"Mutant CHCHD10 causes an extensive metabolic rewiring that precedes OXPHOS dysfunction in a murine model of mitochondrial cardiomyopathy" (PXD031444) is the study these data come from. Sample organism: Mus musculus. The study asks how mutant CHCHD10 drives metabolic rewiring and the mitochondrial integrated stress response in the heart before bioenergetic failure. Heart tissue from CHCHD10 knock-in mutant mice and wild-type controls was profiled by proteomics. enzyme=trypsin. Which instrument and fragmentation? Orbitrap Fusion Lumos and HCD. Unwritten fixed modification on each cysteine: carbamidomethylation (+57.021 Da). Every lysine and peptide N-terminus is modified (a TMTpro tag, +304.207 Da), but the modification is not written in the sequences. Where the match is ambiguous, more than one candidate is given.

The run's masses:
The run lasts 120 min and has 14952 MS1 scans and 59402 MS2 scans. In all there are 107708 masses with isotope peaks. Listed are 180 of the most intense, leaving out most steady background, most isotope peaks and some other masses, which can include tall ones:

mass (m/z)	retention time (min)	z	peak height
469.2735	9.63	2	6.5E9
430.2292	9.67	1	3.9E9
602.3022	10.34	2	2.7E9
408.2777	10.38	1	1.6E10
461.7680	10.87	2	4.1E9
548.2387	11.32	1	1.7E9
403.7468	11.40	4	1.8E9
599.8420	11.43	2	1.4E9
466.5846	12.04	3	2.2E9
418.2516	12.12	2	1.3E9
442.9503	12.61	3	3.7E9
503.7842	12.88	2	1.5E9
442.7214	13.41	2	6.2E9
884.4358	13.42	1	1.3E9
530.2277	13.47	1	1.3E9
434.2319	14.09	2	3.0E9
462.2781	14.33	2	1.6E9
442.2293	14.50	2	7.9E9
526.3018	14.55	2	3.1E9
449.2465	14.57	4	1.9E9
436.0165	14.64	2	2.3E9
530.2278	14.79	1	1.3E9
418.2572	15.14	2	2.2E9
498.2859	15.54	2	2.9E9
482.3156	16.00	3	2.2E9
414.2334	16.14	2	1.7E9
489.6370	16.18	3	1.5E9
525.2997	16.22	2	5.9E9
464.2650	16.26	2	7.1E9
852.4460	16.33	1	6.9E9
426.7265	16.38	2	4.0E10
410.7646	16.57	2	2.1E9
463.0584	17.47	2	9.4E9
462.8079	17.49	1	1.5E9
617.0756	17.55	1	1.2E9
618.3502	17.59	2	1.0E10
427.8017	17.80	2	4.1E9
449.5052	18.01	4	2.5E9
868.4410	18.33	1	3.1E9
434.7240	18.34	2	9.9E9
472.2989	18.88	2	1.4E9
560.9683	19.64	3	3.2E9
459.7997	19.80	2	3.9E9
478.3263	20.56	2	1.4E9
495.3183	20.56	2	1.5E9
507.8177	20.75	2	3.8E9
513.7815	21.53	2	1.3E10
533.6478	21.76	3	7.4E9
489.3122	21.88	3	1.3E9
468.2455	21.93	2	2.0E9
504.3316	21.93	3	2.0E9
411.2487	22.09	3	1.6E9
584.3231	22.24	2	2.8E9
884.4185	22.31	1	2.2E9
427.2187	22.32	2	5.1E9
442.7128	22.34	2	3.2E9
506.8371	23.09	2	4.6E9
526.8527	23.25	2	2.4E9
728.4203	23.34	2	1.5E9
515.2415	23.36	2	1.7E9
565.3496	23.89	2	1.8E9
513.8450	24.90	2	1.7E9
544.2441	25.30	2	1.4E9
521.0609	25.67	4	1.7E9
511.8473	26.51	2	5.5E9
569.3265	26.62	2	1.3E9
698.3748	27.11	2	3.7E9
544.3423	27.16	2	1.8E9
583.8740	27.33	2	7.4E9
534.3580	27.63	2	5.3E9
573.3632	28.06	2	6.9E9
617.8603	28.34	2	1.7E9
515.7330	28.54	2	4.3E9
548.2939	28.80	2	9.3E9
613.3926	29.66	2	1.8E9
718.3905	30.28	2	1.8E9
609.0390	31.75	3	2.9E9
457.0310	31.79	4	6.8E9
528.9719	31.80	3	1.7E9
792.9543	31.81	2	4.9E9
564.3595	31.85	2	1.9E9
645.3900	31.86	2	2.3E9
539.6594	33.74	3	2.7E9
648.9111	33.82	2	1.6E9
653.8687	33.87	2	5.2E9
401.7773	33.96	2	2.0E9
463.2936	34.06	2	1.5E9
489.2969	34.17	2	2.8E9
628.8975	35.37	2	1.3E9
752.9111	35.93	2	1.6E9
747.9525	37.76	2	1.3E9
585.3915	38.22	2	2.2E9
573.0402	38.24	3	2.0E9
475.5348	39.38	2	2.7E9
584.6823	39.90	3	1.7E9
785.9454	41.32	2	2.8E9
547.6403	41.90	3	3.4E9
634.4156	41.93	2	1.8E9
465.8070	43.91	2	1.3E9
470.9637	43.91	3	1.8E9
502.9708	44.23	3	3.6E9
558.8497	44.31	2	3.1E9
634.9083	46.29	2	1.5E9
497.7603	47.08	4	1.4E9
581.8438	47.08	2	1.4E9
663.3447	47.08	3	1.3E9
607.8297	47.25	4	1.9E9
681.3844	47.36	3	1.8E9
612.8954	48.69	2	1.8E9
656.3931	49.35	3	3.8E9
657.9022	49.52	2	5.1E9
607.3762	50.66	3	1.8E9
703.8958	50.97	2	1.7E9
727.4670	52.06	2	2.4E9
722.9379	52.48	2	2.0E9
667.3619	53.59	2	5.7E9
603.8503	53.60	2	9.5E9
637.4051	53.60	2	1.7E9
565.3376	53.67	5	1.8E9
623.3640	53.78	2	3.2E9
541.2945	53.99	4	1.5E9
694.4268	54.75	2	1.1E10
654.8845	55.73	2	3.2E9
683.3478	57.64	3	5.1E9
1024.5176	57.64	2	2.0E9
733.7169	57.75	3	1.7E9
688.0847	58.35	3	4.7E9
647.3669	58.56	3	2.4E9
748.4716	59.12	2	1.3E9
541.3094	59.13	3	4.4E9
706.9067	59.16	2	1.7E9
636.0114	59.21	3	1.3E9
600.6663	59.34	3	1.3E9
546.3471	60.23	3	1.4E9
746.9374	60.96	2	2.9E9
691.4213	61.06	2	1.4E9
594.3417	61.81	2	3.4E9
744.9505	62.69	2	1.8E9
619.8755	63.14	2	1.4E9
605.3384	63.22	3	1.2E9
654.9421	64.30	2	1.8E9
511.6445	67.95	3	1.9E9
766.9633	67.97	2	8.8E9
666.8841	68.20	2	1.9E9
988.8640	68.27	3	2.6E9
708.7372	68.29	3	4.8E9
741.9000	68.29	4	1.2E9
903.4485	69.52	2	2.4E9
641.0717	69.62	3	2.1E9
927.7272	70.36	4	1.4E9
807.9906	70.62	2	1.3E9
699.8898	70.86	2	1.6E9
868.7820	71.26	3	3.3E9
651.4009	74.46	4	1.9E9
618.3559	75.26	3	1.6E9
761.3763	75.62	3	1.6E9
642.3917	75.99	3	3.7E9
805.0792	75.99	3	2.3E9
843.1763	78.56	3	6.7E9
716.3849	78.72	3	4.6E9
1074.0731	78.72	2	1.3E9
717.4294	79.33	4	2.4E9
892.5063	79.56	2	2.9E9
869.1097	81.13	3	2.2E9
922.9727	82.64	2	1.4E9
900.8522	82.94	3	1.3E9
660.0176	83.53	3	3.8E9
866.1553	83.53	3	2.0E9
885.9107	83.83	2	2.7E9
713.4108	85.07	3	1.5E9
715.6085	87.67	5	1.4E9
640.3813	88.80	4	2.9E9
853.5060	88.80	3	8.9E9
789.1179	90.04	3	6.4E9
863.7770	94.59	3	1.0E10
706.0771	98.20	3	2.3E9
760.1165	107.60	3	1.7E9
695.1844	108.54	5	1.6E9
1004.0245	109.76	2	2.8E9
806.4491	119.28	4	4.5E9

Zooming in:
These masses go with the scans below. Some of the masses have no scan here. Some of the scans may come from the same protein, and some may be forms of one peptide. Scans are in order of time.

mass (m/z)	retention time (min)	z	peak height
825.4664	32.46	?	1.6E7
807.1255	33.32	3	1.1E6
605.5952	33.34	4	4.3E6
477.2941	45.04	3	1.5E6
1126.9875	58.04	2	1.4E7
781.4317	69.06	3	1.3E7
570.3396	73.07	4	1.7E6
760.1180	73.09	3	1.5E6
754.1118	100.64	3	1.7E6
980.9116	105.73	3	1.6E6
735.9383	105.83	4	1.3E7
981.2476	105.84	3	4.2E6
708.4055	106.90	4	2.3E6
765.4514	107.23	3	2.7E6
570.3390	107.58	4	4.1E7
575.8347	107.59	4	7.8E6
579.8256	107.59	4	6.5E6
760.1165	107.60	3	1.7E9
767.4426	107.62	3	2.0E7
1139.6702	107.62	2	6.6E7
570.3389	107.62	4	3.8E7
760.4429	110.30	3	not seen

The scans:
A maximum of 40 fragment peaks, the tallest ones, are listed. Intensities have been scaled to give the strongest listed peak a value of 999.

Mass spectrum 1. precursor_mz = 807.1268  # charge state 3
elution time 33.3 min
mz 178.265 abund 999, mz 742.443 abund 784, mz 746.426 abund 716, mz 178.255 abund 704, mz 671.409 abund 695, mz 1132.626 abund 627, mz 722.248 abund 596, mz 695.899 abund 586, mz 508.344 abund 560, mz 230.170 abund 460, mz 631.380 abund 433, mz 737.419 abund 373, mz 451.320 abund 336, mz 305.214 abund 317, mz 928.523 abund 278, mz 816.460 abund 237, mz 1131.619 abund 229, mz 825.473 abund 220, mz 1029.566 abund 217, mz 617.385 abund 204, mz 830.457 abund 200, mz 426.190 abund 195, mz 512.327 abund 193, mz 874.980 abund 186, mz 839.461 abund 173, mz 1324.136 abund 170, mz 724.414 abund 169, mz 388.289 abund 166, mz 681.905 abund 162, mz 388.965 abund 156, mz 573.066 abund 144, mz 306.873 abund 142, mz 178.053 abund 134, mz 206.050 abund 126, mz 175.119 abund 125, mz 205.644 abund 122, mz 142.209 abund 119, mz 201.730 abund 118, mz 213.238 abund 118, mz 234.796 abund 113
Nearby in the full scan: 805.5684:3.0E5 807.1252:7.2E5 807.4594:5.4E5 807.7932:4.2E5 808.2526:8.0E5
Interpretation: QKASTHETWAYGK (confidence 99%)
Source protein: Alpha-actinin-2 (Actn2, Q9JI91)
What each peak is:
y1	451.32
y2	508.34
y3	671.41
y4	742.44
y5	928.52
y6	1029.57
b4(2+)	512.33
b6(2+)	631.38
b7(2+)	695.90
b8(2+)	746.43
b9(2+)	839.46
b10(2+)	874.98
b8-H2O(2+)	737.42
b9-H2O(2+)	830.46
cleaved tag	305.21

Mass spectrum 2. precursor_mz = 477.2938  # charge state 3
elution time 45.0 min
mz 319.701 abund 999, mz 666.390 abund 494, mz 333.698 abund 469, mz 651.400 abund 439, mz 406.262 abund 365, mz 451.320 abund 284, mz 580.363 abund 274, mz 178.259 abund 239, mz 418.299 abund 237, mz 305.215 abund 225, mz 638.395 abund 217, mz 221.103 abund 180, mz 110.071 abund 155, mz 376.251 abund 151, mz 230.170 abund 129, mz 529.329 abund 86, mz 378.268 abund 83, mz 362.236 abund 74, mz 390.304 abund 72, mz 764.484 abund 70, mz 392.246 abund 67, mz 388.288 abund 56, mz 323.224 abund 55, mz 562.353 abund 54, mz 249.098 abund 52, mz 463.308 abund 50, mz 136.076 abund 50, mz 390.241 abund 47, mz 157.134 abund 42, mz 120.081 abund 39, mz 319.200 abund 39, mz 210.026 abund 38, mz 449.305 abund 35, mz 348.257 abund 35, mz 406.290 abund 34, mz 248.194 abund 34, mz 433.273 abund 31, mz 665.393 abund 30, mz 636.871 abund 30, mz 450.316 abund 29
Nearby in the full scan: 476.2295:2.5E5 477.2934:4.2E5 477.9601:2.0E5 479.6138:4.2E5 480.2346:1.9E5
Interpretation: LE[Dehydrated]HLAEK (confidence 90%)
Source protein: Alpha-actinin-2 (Actn2, Q9JI91)
What each peak is:
y1	451.32
y2	580.36
y3	651.40
y4	764.48
b1	418.30
b2	529.33
b3	666.39
b3(2+)	333.70
b4(2+)	390.24
y2-H2O	562.35
a1	390.30
a3	638.40
int(E[Dehydrated]H-CO)	221.10
int(E[Dehydrated]H)	249.10
H immonium	110.07
cleaved tag	305.22

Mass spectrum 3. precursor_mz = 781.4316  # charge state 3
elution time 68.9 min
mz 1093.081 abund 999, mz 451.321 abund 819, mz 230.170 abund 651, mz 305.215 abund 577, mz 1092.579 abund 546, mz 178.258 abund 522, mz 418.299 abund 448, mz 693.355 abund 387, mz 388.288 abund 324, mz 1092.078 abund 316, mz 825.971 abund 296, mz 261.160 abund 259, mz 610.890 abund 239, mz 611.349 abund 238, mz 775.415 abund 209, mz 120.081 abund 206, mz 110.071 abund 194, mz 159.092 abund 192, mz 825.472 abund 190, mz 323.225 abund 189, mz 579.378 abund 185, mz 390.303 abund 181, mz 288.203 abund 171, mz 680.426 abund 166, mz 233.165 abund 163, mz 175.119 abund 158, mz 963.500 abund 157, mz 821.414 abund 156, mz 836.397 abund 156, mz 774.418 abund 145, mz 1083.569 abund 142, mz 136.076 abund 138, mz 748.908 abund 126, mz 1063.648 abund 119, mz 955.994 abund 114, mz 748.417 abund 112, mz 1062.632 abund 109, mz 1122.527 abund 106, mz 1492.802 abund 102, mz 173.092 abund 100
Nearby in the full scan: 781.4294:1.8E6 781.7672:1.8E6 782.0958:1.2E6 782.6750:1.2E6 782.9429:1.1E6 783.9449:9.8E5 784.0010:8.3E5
Interpretation: ICDQWDRLGTLTQK (confidence 99%)
Source protein: Alpha-actinin-2 (Actn2, Q9JI91)
What each peak is:
y1	451.32
y2	579.38
y3	680.43
y8(2+)	610.89
y11(2+)	825.47
b1	418.30
b3	693.36
b4	821.41
b6	1122.53
a1	390.30
W immonium	159.09
cleaved tag	305.22
y11(2+) M+1	825.97

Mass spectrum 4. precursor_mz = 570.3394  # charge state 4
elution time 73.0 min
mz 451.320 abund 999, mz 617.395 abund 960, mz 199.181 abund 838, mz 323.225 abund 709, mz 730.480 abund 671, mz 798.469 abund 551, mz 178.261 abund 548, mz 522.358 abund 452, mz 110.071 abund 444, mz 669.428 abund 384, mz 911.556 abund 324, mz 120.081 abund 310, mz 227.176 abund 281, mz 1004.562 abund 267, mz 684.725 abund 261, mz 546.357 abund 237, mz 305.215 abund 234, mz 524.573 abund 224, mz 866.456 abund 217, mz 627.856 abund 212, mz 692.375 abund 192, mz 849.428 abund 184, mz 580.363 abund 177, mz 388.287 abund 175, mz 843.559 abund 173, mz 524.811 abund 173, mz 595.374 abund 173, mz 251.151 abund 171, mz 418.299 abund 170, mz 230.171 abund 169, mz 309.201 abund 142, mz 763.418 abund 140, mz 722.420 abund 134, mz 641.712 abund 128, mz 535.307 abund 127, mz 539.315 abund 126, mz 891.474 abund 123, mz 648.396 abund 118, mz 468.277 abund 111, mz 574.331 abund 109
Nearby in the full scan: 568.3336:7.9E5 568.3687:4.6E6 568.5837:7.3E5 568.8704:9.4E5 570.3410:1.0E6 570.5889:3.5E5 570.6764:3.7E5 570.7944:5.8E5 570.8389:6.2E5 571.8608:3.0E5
Interpretation: LLETIDQLHLEFAK (confidence 99%)
Source protein: Alpha-actinin-2 (Actn2, Q9JI91)
What each peak is:
y1	451.32
y2	522.36
y3	669.43
y4	798.47
y5	911.56
y6(2+)	524.81
b1	418.30
H immonium	110.07
F immonium	120.08
cleaved tag	305.22

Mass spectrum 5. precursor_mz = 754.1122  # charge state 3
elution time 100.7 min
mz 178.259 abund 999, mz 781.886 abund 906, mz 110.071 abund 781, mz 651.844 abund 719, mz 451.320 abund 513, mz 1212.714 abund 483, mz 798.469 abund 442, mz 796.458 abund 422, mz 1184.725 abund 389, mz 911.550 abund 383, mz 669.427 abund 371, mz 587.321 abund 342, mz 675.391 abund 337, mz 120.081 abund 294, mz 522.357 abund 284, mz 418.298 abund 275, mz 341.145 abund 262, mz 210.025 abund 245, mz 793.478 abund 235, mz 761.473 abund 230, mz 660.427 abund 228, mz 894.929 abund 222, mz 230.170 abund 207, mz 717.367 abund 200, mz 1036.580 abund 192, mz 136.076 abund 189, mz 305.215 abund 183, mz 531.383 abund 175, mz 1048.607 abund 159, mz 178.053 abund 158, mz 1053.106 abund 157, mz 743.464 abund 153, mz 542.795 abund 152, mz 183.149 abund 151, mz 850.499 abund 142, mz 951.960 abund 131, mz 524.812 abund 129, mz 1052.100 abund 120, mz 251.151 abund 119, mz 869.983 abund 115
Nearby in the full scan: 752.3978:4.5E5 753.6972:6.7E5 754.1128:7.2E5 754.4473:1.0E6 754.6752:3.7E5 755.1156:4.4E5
Against scan 4, the neutral mass is about 18.01 Da lighter. Recurring here: that scan's b1, y1, y2, y3, y4, y5 and y6(2+).
Interpretation: LLETID[Dehydrated]QLHLEFAK (confidence 80%)
Source protein: Alpha-actinin-2 (Actn2, Q9JI91), if the peptide is right
What each peak is:
y1	451.32
y2	522.36
y3	669.43
y4	798.47
y5	911.55
y6	1048.61
y6(2+)	524.81
b1	418.30
b2	531.38
b3	660.43
b4	761.47
b8	1212.71
b9(2+)	675.39
b11(2+)	796.46
b12(2+)	869.98
b4-H2O	743.46
a8	1184.73
int(LH)	251.15
H immonium	110.07
F immonium	120.08
cleaved tag	305.22

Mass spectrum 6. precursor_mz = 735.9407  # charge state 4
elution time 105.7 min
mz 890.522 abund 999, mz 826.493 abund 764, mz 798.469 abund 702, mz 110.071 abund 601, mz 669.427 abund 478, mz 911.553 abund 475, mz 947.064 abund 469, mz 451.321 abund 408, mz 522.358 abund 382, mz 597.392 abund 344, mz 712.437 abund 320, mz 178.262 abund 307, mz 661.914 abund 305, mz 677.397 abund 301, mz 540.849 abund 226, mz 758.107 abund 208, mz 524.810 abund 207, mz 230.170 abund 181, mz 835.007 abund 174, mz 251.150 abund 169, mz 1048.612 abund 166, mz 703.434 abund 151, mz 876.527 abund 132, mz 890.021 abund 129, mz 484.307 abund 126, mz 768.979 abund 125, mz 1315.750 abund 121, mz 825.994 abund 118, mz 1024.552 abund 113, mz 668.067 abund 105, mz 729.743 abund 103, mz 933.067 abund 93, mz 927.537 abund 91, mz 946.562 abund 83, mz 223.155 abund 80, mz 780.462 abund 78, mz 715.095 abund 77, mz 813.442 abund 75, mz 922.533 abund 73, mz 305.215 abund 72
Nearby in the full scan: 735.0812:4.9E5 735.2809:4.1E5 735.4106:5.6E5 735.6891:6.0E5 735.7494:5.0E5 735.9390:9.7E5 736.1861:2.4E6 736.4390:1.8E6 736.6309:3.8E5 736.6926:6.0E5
Relative to scan 4, the neutral mass is about 662.41 Da heavier. The peaks in common include scan 4's y1, y2, y3, y4, y5 and y6(2+).
Interpretation: TEKLLETIDQLHLEFAK (confidence 99%)
Source protein: Alpha-actinin-2 (Actn2, Q9JI91)
What each peak is:
y1	451.32
y2	522.36
y3	669.43
y4	798.47
y5	911.55
y6	1048.61
y6(2+)	524.81
b3(2+)	484.31
b4(2+)	540.85
b5(2+)	597.39
b6(2+)	661.91
b7(2+)	712.44
b8(2+)	768.98
b9(2+)	826.49
b10(2+)	890.52
b11(2+)	947.06
b12(3+)	677.40
b13(3+)	715.10
b14(3+)	758.11
y4-H2O	780.46
b7-H2O(2+)	703.43
int(LH-CO)	223.16
int(LH)	251.15
H immonium	110.07
cleaved tag	305.22

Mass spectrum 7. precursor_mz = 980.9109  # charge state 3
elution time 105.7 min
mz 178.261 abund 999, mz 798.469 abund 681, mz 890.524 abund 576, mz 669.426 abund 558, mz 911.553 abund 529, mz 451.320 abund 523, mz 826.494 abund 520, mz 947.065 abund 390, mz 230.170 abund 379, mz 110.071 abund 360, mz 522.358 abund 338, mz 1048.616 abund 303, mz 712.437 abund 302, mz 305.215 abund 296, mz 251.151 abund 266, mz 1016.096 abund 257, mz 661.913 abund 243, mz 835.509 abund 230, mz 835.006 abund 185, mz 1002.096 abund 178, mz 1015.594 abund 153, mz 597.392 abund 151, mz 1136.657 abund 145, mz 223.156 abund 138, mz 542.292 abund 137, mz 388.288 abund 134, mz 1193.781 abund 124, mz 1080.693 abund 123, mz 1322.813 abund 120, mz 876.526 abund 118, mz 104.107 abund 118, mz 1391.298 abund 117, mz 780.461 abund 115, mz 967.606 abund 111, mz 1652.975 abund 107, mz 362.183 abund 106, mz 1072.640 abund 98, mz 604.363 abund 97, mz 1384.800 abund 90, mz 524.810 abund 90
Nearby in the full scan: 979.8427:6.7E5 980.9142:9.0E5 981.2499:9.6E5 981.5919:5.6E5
The same neutral mass as scan 6, at another charge and at about the same time. Recurring here: that scan's b11(2+), y1, y2, y3, y4, y5, y6 and y6(2+).
Interpretation: TEKLLETIDQLHLEFAK (confidence 99%)
Source protein: Alpha-actinin-2 (Actn2, Q9JI91)
What each peak is:
y1	451.32
y2	522.36
y3	669.43
y4	798.47
y5	911.55
y6	1048.62
y6(2+)	524.81
b3	967.61
b4	1080.69
b5	1193.78
b5(2+)	597.39
b6	1322.81
b6(2+)	661.91
b7(2+)	712.44
b9(2+)	826.49
b10(2+)	890.52
b11(2+)	947.07
b12(2+)	1015.59
b14(2+)	1136.66
y4-H2O	780.46
int(LH-CO)	223.16
int(LH)	251.15
H immonium	110.07
cleaved tag	305.22
b12(2+) M+1	1016.10

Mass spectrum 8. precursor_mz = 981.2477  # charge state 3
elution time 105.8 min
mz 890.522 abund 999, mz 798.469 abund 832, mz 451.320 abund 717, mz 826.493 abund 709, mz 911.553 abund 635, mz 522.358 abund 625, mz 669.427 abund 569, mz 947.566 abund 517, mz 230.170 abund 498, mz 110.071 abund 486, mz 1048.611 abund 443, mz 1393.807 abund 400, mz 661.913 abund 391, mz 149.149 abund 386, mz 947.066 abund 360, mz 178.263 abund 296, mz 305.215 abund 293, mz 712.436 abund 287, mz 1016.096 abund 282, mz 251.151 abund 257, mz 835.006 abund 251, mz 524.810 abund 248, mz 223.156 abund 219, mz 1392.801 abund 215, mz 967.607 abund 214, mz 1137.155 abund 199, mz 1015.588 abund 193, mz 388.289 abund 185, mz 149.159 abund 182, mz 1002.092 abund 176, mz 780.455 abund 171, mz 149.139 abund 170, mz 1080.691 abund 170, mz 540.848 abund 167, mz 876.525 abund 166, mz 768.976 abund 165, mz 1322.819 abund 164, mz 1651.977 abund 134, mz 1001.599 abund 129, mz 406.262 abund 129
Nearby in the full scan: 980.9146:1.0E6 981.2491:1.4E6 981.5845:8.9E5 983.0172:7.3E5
Interpretation: TEKLLETIDQLHLEFAK via the M+1 peak (confidence 99%)
Source protein: Alpha-actinin-2 (Actn2, Q9JI91)
What each peak is:
y1	451.32
y2	522.36
y3	669.43
y4	798.47
y5	911.55
y6	1048.61
y6(2+)	524.81
b1	406.26
b3	967.61
b4	1080.69
b4(2+)	540.85
b6	1322.82
b6(2+)	661.91
b7(2+)	712.44
b8(2+)	768.98
b9	1651.98
b9(2+)	826.49
b10(2+)	890.52
b11(2+)	947.07
b12(2+)	1015.59
y4-H2O	780.46
int(LH-CO)	223.16
int(LH)	251.15
H immonium	110.07
cleaved tag	305.22
b11(2+) M+1	947.57
b12(2+) M+1	1016.10

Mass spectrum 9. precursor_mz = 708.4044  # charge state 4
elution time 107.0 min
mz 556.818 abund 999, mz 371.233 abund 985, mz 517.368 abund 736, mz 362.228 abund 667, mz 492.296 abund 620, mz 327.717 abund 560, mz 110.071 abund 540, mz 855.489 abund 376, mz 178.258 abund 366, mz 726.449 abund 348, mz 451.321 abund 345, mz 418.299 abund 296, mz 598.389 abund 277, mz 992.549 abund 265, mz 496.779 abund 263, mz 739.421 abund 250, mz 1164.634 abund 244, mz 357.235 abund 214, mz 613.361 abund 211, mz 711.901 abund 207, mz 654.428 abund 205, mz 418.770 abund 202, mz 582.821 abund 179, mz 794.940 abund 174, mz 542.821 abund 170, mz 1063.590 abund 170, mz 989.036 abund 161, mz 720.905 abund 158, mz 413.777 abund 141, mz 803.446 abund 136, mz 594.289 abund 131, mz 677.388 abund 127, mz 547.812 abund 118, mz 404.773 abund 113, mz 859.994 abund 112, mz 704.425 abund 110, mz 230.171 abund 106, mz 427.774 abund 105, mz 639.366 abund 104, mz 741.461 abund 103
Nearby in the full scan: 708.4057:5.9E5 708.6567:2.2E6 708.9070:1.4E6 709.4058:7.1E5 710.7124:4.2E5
Interpretation: IVHSIEEIQSLITAHEQFK (confidence 99%)
Source protein: Alpha-actinin-2 (Actn2, Q9JI91)
What each peak is:
y1	451.32
y2	598.39
y3	726.45
y4	855.49
y5	992.55
y5(2+)	496.78
y6	1063.59
y7	1164.63
y7(2+)	582.82
y8(2+)	639.37
y10(2+)	739.42
y11(2+)	803.45
y12(2+)	859.99
y14(2+)	989.04
b1	418.30
b2	517.37
b3	654.43
b3(2+)	327.72
b4	741.46
b4(2+)	371.23
b5(2+)	427.77
b6(2+)	492.30
b7(2+)	556.82
b8(2+)	613.36
b9(2+)	677.39
b10(2+)	720.91
y11-NH3(2+)	794.94
b4-H2O(2+)	362.23
b5-H2O(2+)	418.77
b7-H2O(2+)	547.81
b10-H2O(2+)	711.90
H immonium	110.07

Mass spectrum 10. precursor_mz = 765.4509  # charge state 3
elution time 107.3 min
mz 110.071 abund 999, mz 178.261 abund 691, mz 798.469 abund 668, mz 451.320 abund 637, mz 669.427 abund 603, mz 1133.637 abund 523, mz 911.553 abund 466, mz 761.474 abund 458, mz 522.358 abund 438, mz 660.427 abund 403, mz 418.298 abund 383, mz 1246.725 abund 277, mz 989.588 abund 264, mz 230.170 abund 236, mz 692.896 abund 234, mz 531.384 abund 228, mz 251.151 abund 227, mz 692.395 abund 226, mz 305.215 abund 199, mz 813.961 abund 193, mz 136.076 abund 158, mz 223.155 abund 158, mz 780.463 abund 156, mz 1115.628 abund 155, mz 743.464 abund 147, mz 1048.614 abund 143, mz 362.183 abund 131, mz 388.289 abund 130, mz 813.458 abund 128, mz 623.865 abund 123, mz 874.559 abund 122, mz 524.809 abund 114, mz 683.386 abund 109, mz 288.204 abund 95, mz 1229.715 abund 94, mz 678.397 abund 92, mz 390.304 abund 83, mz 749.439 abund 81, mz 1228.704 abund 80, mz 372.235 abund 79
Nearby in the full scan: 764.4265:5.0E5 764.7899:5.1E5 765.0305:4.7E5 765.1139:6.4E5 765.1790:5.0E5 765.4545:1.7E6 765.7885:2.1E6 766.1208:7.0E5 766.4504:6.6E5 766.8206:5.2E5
Interpretation: no peptide assigned

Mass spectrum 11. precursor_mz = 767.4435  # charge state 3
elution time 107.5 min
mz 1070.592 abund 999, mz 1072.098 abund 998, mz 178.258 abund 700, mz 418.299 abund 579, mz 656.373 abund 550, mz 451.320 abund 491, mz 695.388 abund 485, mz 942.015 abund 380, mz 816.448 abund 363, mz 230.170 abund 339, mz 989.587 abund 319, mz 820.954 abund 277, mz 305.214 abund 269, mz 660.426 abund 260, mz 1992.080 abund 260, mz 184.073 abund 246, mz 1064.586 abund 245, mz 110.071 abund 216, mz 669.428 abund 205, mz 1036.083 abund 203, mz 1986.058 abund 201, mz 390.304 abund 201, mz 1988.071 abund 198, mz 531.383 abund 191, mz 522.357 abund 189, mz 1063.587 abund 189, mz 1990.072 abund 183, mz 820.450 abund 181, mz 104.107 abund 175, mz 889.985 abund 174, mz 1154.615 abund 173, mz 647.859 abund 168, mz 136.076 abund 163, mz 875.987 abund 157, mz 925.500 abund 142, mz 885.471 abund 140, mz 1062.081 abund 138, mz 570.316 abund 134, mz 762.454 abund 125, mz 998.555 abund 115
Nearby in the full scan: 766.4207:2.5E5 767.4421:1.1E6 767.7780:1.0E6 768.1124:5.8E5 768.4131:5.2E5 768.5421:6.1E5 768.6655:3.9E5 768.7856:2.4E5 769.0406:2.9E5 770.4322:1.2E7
Against scan 4, this peptide measures about 21.98 Da heavier. The peaks in common include scan 4's b1, y1, y2 and y3. Moved by the same mass: that scan's y4 to 820.45.
Interpretation: LLETIDQLHLEFAK with a sodium ion in place of a proton (+21.982 Da); the site is not settled (confidence 90%)
Source protein: Alpha-actinin-2 (Actn2, Q9JI91)
What each peak is:
y1	451.32
y2	522.36
y3	669.43
y4	820.45
y6	1070.59
y8(2+)	656.37
y11(2+)	820.95
y12(2+)	885.47
y13(2+)	942.02
b1	418.30
b2	531.38
b3	660.43
b6	989.59
b11(2+)	816.45
b12(2+)	889.99
b13(2+)	925.50
y8-NH3(2+)	647.86
a1	390.30
H immonium	110.07
cleaved tag	305.21

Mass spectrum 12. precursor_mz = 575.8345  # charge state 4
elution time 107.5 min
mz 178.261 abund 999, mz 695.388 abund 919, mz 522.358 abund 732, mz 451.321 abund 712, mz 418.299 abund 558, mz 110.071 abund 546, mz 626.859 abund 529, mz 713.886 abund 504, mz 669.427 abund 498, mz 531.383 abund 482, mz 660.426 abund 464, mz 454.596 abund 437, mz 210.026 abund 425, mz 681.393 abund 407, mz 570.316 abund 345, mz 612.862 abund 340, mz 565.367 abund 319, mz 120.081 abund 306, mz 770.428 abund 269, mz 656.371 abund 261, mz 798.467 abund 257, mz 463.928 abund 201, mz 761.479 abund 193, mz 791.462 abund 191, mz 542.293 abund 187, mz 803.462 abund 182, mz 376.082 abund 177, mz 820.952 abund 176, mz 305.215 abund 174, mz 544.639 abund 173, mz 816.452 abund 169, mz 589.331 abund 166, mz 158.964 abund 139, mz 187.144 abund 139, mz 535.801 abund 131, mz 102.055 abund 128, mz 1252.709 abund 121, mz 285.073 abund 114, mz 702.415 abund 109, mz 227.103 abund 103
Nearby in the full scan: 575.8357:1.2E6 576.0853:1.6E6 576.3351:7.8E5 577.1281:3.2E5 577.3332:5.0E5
Same neutral mass as scan 11, in a different charge state and at about the same time. A modification may sit on another residue here, which would move the fragments between the two sites. The peaks in common include scan 11's b1, b2, b3, b11(2+), y1, y2, y3 and y11(2+).
Interpretation: LLETIDQLHLEFAK + a sodium ion in place of a proton (+21.982 Da) (site open) (confidence 90%)
Source protein: Alpha-actinin-2 (Actn2, Q9JI91)
What each peak is:
y1	451.32
y2	522.36
y3	669.43
y4	798.47
y9(2+)	713.89
y10(2+)	770.43
y11(2+)	820.95
b1	418.30
b2	531.38
b3	660.43
b4	761.48
b8	1252.71
b9(2+)	695.39
b11(2+)	816.45
E immonium	102.06
H immonium	110.07
F immonium	120.08
cleaved tag	305.22

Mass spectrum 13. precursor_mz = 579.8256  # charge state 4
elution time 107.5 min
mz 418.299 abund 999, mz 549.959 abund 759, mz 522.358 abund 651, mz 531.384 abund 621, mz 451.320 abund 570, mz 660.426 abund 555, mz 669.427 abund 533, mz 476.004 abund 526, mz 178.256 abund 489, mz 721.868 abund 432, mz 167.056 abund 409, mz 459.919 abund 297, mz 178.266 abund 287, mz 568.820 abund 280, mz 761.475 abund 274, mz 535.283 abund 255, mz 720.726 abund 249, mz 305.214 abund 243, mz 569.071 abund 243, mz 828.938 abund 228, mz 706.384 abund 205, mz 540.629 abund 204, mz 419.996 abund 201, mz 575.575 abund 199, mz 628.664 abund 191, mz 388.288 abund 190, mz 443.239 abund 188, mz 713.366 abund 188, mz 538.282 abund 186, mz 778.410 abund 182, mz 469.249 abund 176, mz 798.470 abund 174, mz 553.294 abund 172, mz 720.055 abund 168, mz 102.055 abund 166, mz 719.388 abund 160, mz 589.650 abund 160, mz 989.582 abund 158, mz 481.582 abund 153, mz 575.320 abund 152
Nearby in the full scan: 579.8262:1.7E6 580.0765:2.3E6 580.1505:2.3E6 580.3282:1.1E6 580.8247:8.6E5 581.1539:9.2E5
Interpretation: none found

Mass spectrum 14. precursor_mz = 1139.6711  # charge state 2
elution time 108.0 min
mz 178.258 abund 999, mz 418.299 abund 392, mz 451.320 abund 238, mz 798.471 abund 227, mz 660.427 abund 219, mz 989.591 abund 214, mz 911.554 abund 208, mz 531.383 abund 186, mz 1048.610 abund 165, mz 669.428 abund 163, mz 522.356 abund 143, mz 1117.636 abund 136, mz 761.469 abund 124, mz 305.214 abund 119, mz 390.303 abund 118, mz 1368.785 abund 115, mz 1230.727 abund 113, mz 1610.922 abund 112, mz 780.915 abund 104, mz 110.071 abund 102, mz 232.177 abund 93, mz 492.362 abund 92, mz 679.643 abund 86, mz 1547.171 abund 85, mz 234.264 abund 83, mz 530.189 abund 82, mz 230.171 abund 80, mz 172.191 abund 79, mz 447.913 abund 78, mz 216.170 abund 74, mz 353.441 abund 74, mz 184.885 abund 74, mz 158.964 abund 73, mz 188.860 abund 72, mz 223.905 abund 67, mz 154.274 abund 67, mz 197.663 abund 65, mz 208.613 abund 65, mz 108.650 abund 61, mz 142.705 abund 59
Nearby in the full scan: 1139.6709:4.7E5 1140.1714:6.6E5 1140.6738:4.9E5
The same neutral mass as scan 4, at another charge, but 35 min later. Recurring here: scan 4's b1, y1, y2, y3, y4 and y5.
Interpretation: LLETIDQLHLEFAK (confidence 99%)
Source protein: Alpha-actinin-2 (Actn2, Q9JI91)
What each peak is:
y1	451.32
y2	522.36
y3	669.43
y4	798.47
y5	911.55
y6	1048.61
b1	418.30
b2	531.38
b3	660.43
b4	761.47
b6	989.59
b7	1117.64
b8	1230.73
a1	390.30
H immonium	110.07
cleaved tag	305.21

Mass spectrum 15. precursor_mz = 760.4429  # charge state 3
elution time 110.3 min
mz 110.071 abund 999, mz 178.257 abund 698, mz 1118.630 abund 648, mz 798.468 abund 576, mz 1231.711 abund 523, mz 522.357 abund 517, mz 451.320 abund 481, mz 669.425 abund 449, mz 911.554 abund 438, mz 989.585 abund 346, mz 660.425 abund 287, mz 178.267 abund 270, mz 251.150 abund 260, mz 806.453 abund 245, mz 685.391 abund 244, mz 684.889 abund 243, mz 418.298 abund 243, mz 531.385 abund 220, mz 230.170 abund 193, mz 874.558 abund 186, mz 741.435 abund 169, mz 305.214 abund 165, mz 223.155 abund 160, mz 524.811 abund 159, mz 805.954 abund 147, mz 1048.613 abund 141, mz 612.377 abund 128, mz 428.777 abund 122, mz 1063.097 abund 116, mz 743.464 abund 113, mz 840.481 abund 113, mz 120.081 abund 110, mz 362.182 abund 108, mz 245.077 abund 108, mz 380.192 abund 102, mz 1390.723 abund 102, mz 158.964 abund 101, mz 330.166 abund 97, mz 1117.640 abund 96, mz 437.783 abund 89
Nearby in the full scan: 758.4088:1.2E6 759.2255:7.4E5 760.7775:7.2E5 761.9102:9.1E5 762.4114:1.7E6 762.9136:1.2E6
Relative to scan 4, the neutral mass is about 0.98 Da heavier. The peaks in common include scan 4's b1, y1, y2, y3, y4, y5 and y6(2+).
Interpretation: LLETIDQ[Deamidated]LHLEFAK (confidence 98%)
Source protein: Alpha-actinin-2 (Actn2, Q9JI91)
What each peak is:
y1	451.32
y2	522.36
y3	669.43
y4	798.47
y5	911.55
y6	1048.61
y6(2+)	524.81
b1	418.30
b2	531.39
b3	660.43
b5	874.56
b6	989.59
b7	1118.63
b8	1231.71
b9(2+)	684.89
b10(2+)	741.44
b11(2+)	805.95
b4-H2O	743.46
int(LH-CO)	223.16
int(DQ[Deamidated])	245.08
int(LH)	251.15
int(TID)	330.17
int(Q[Deamidated]LH)	380.19
H immonium	110.07
F immonium	120.08
cleaved tag	305.21
b9(2+) M+1	685.39
b11(2+) M+1	806.45

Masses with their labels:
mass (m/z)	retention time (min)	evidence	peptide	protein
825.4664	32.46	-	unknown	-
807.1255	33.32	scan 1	QKASTHETWAYGK	Actn2
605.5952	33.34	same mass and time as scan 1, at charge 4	QKASTHETWAYGK	Actn2
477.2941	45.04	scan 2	LE[Dehydrated]HLAEK	Actn2
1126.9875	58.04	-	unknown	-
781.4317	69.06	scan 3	ICDQWDRLGTLTQK	Actn2
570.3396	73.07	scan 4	LLETIDQLHLEFAK	Actn2
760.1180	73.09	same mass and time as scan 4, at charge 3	LLETIDQLHLEFAK	Actn2
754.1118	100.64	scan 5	LLETID[Dehydrated]QLHLEFAK (uncertain)	Actn2, if the peptide is right
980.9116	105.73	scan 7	TEKLLETIDQLHLEFAK	Actn2
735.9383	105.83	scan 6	TEKLLETIDQLHLEFAK	Actn2
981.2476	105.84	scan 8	TEKLLETIDQLHLEFAK via the M+1 peak	Actn2
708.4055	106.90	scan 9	IVHSIEEIQSLITAHEQFK	Actn2
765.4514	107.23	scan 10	unknown	-
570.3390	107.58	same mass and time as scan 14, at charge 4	LLETIDQLHLEFAK	Actn2
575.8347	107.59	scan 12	LLETIDQLHLEFAK and a sodium ion in place of a proton (+21.982 Da), position not fixed by the fragments	Actn2
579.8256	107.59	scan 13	unknown	-
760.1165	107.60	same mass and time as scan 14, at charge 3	LLETIDQLHLEFAK	Actn2
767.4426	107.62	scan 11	LLETIDQLHLEFAK + a sodium ion in place of a proton (+21.982 Da) (site open)	Actn2
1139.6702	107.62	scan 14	LLETIDQLHLEFAK	Actn2
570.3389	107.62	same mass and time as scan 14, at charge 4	LLETIDQLHLEFAK	Actn2
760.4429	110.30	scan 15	LLETIDQ[Deamidated]LHLEFAK	Actn2

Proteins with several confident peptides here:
- Scans 1, 2, 3, 4, 6, 7, 8, 9, 11, 12, 14 and 15: 6 peptides of Alpha-actinin-2 (Actn2, Q9JI91). These scans cover residues 399-405, 408-420, 486-499, 507-523 and 544-562 of its 894 residues. Scan 5 may belong here too.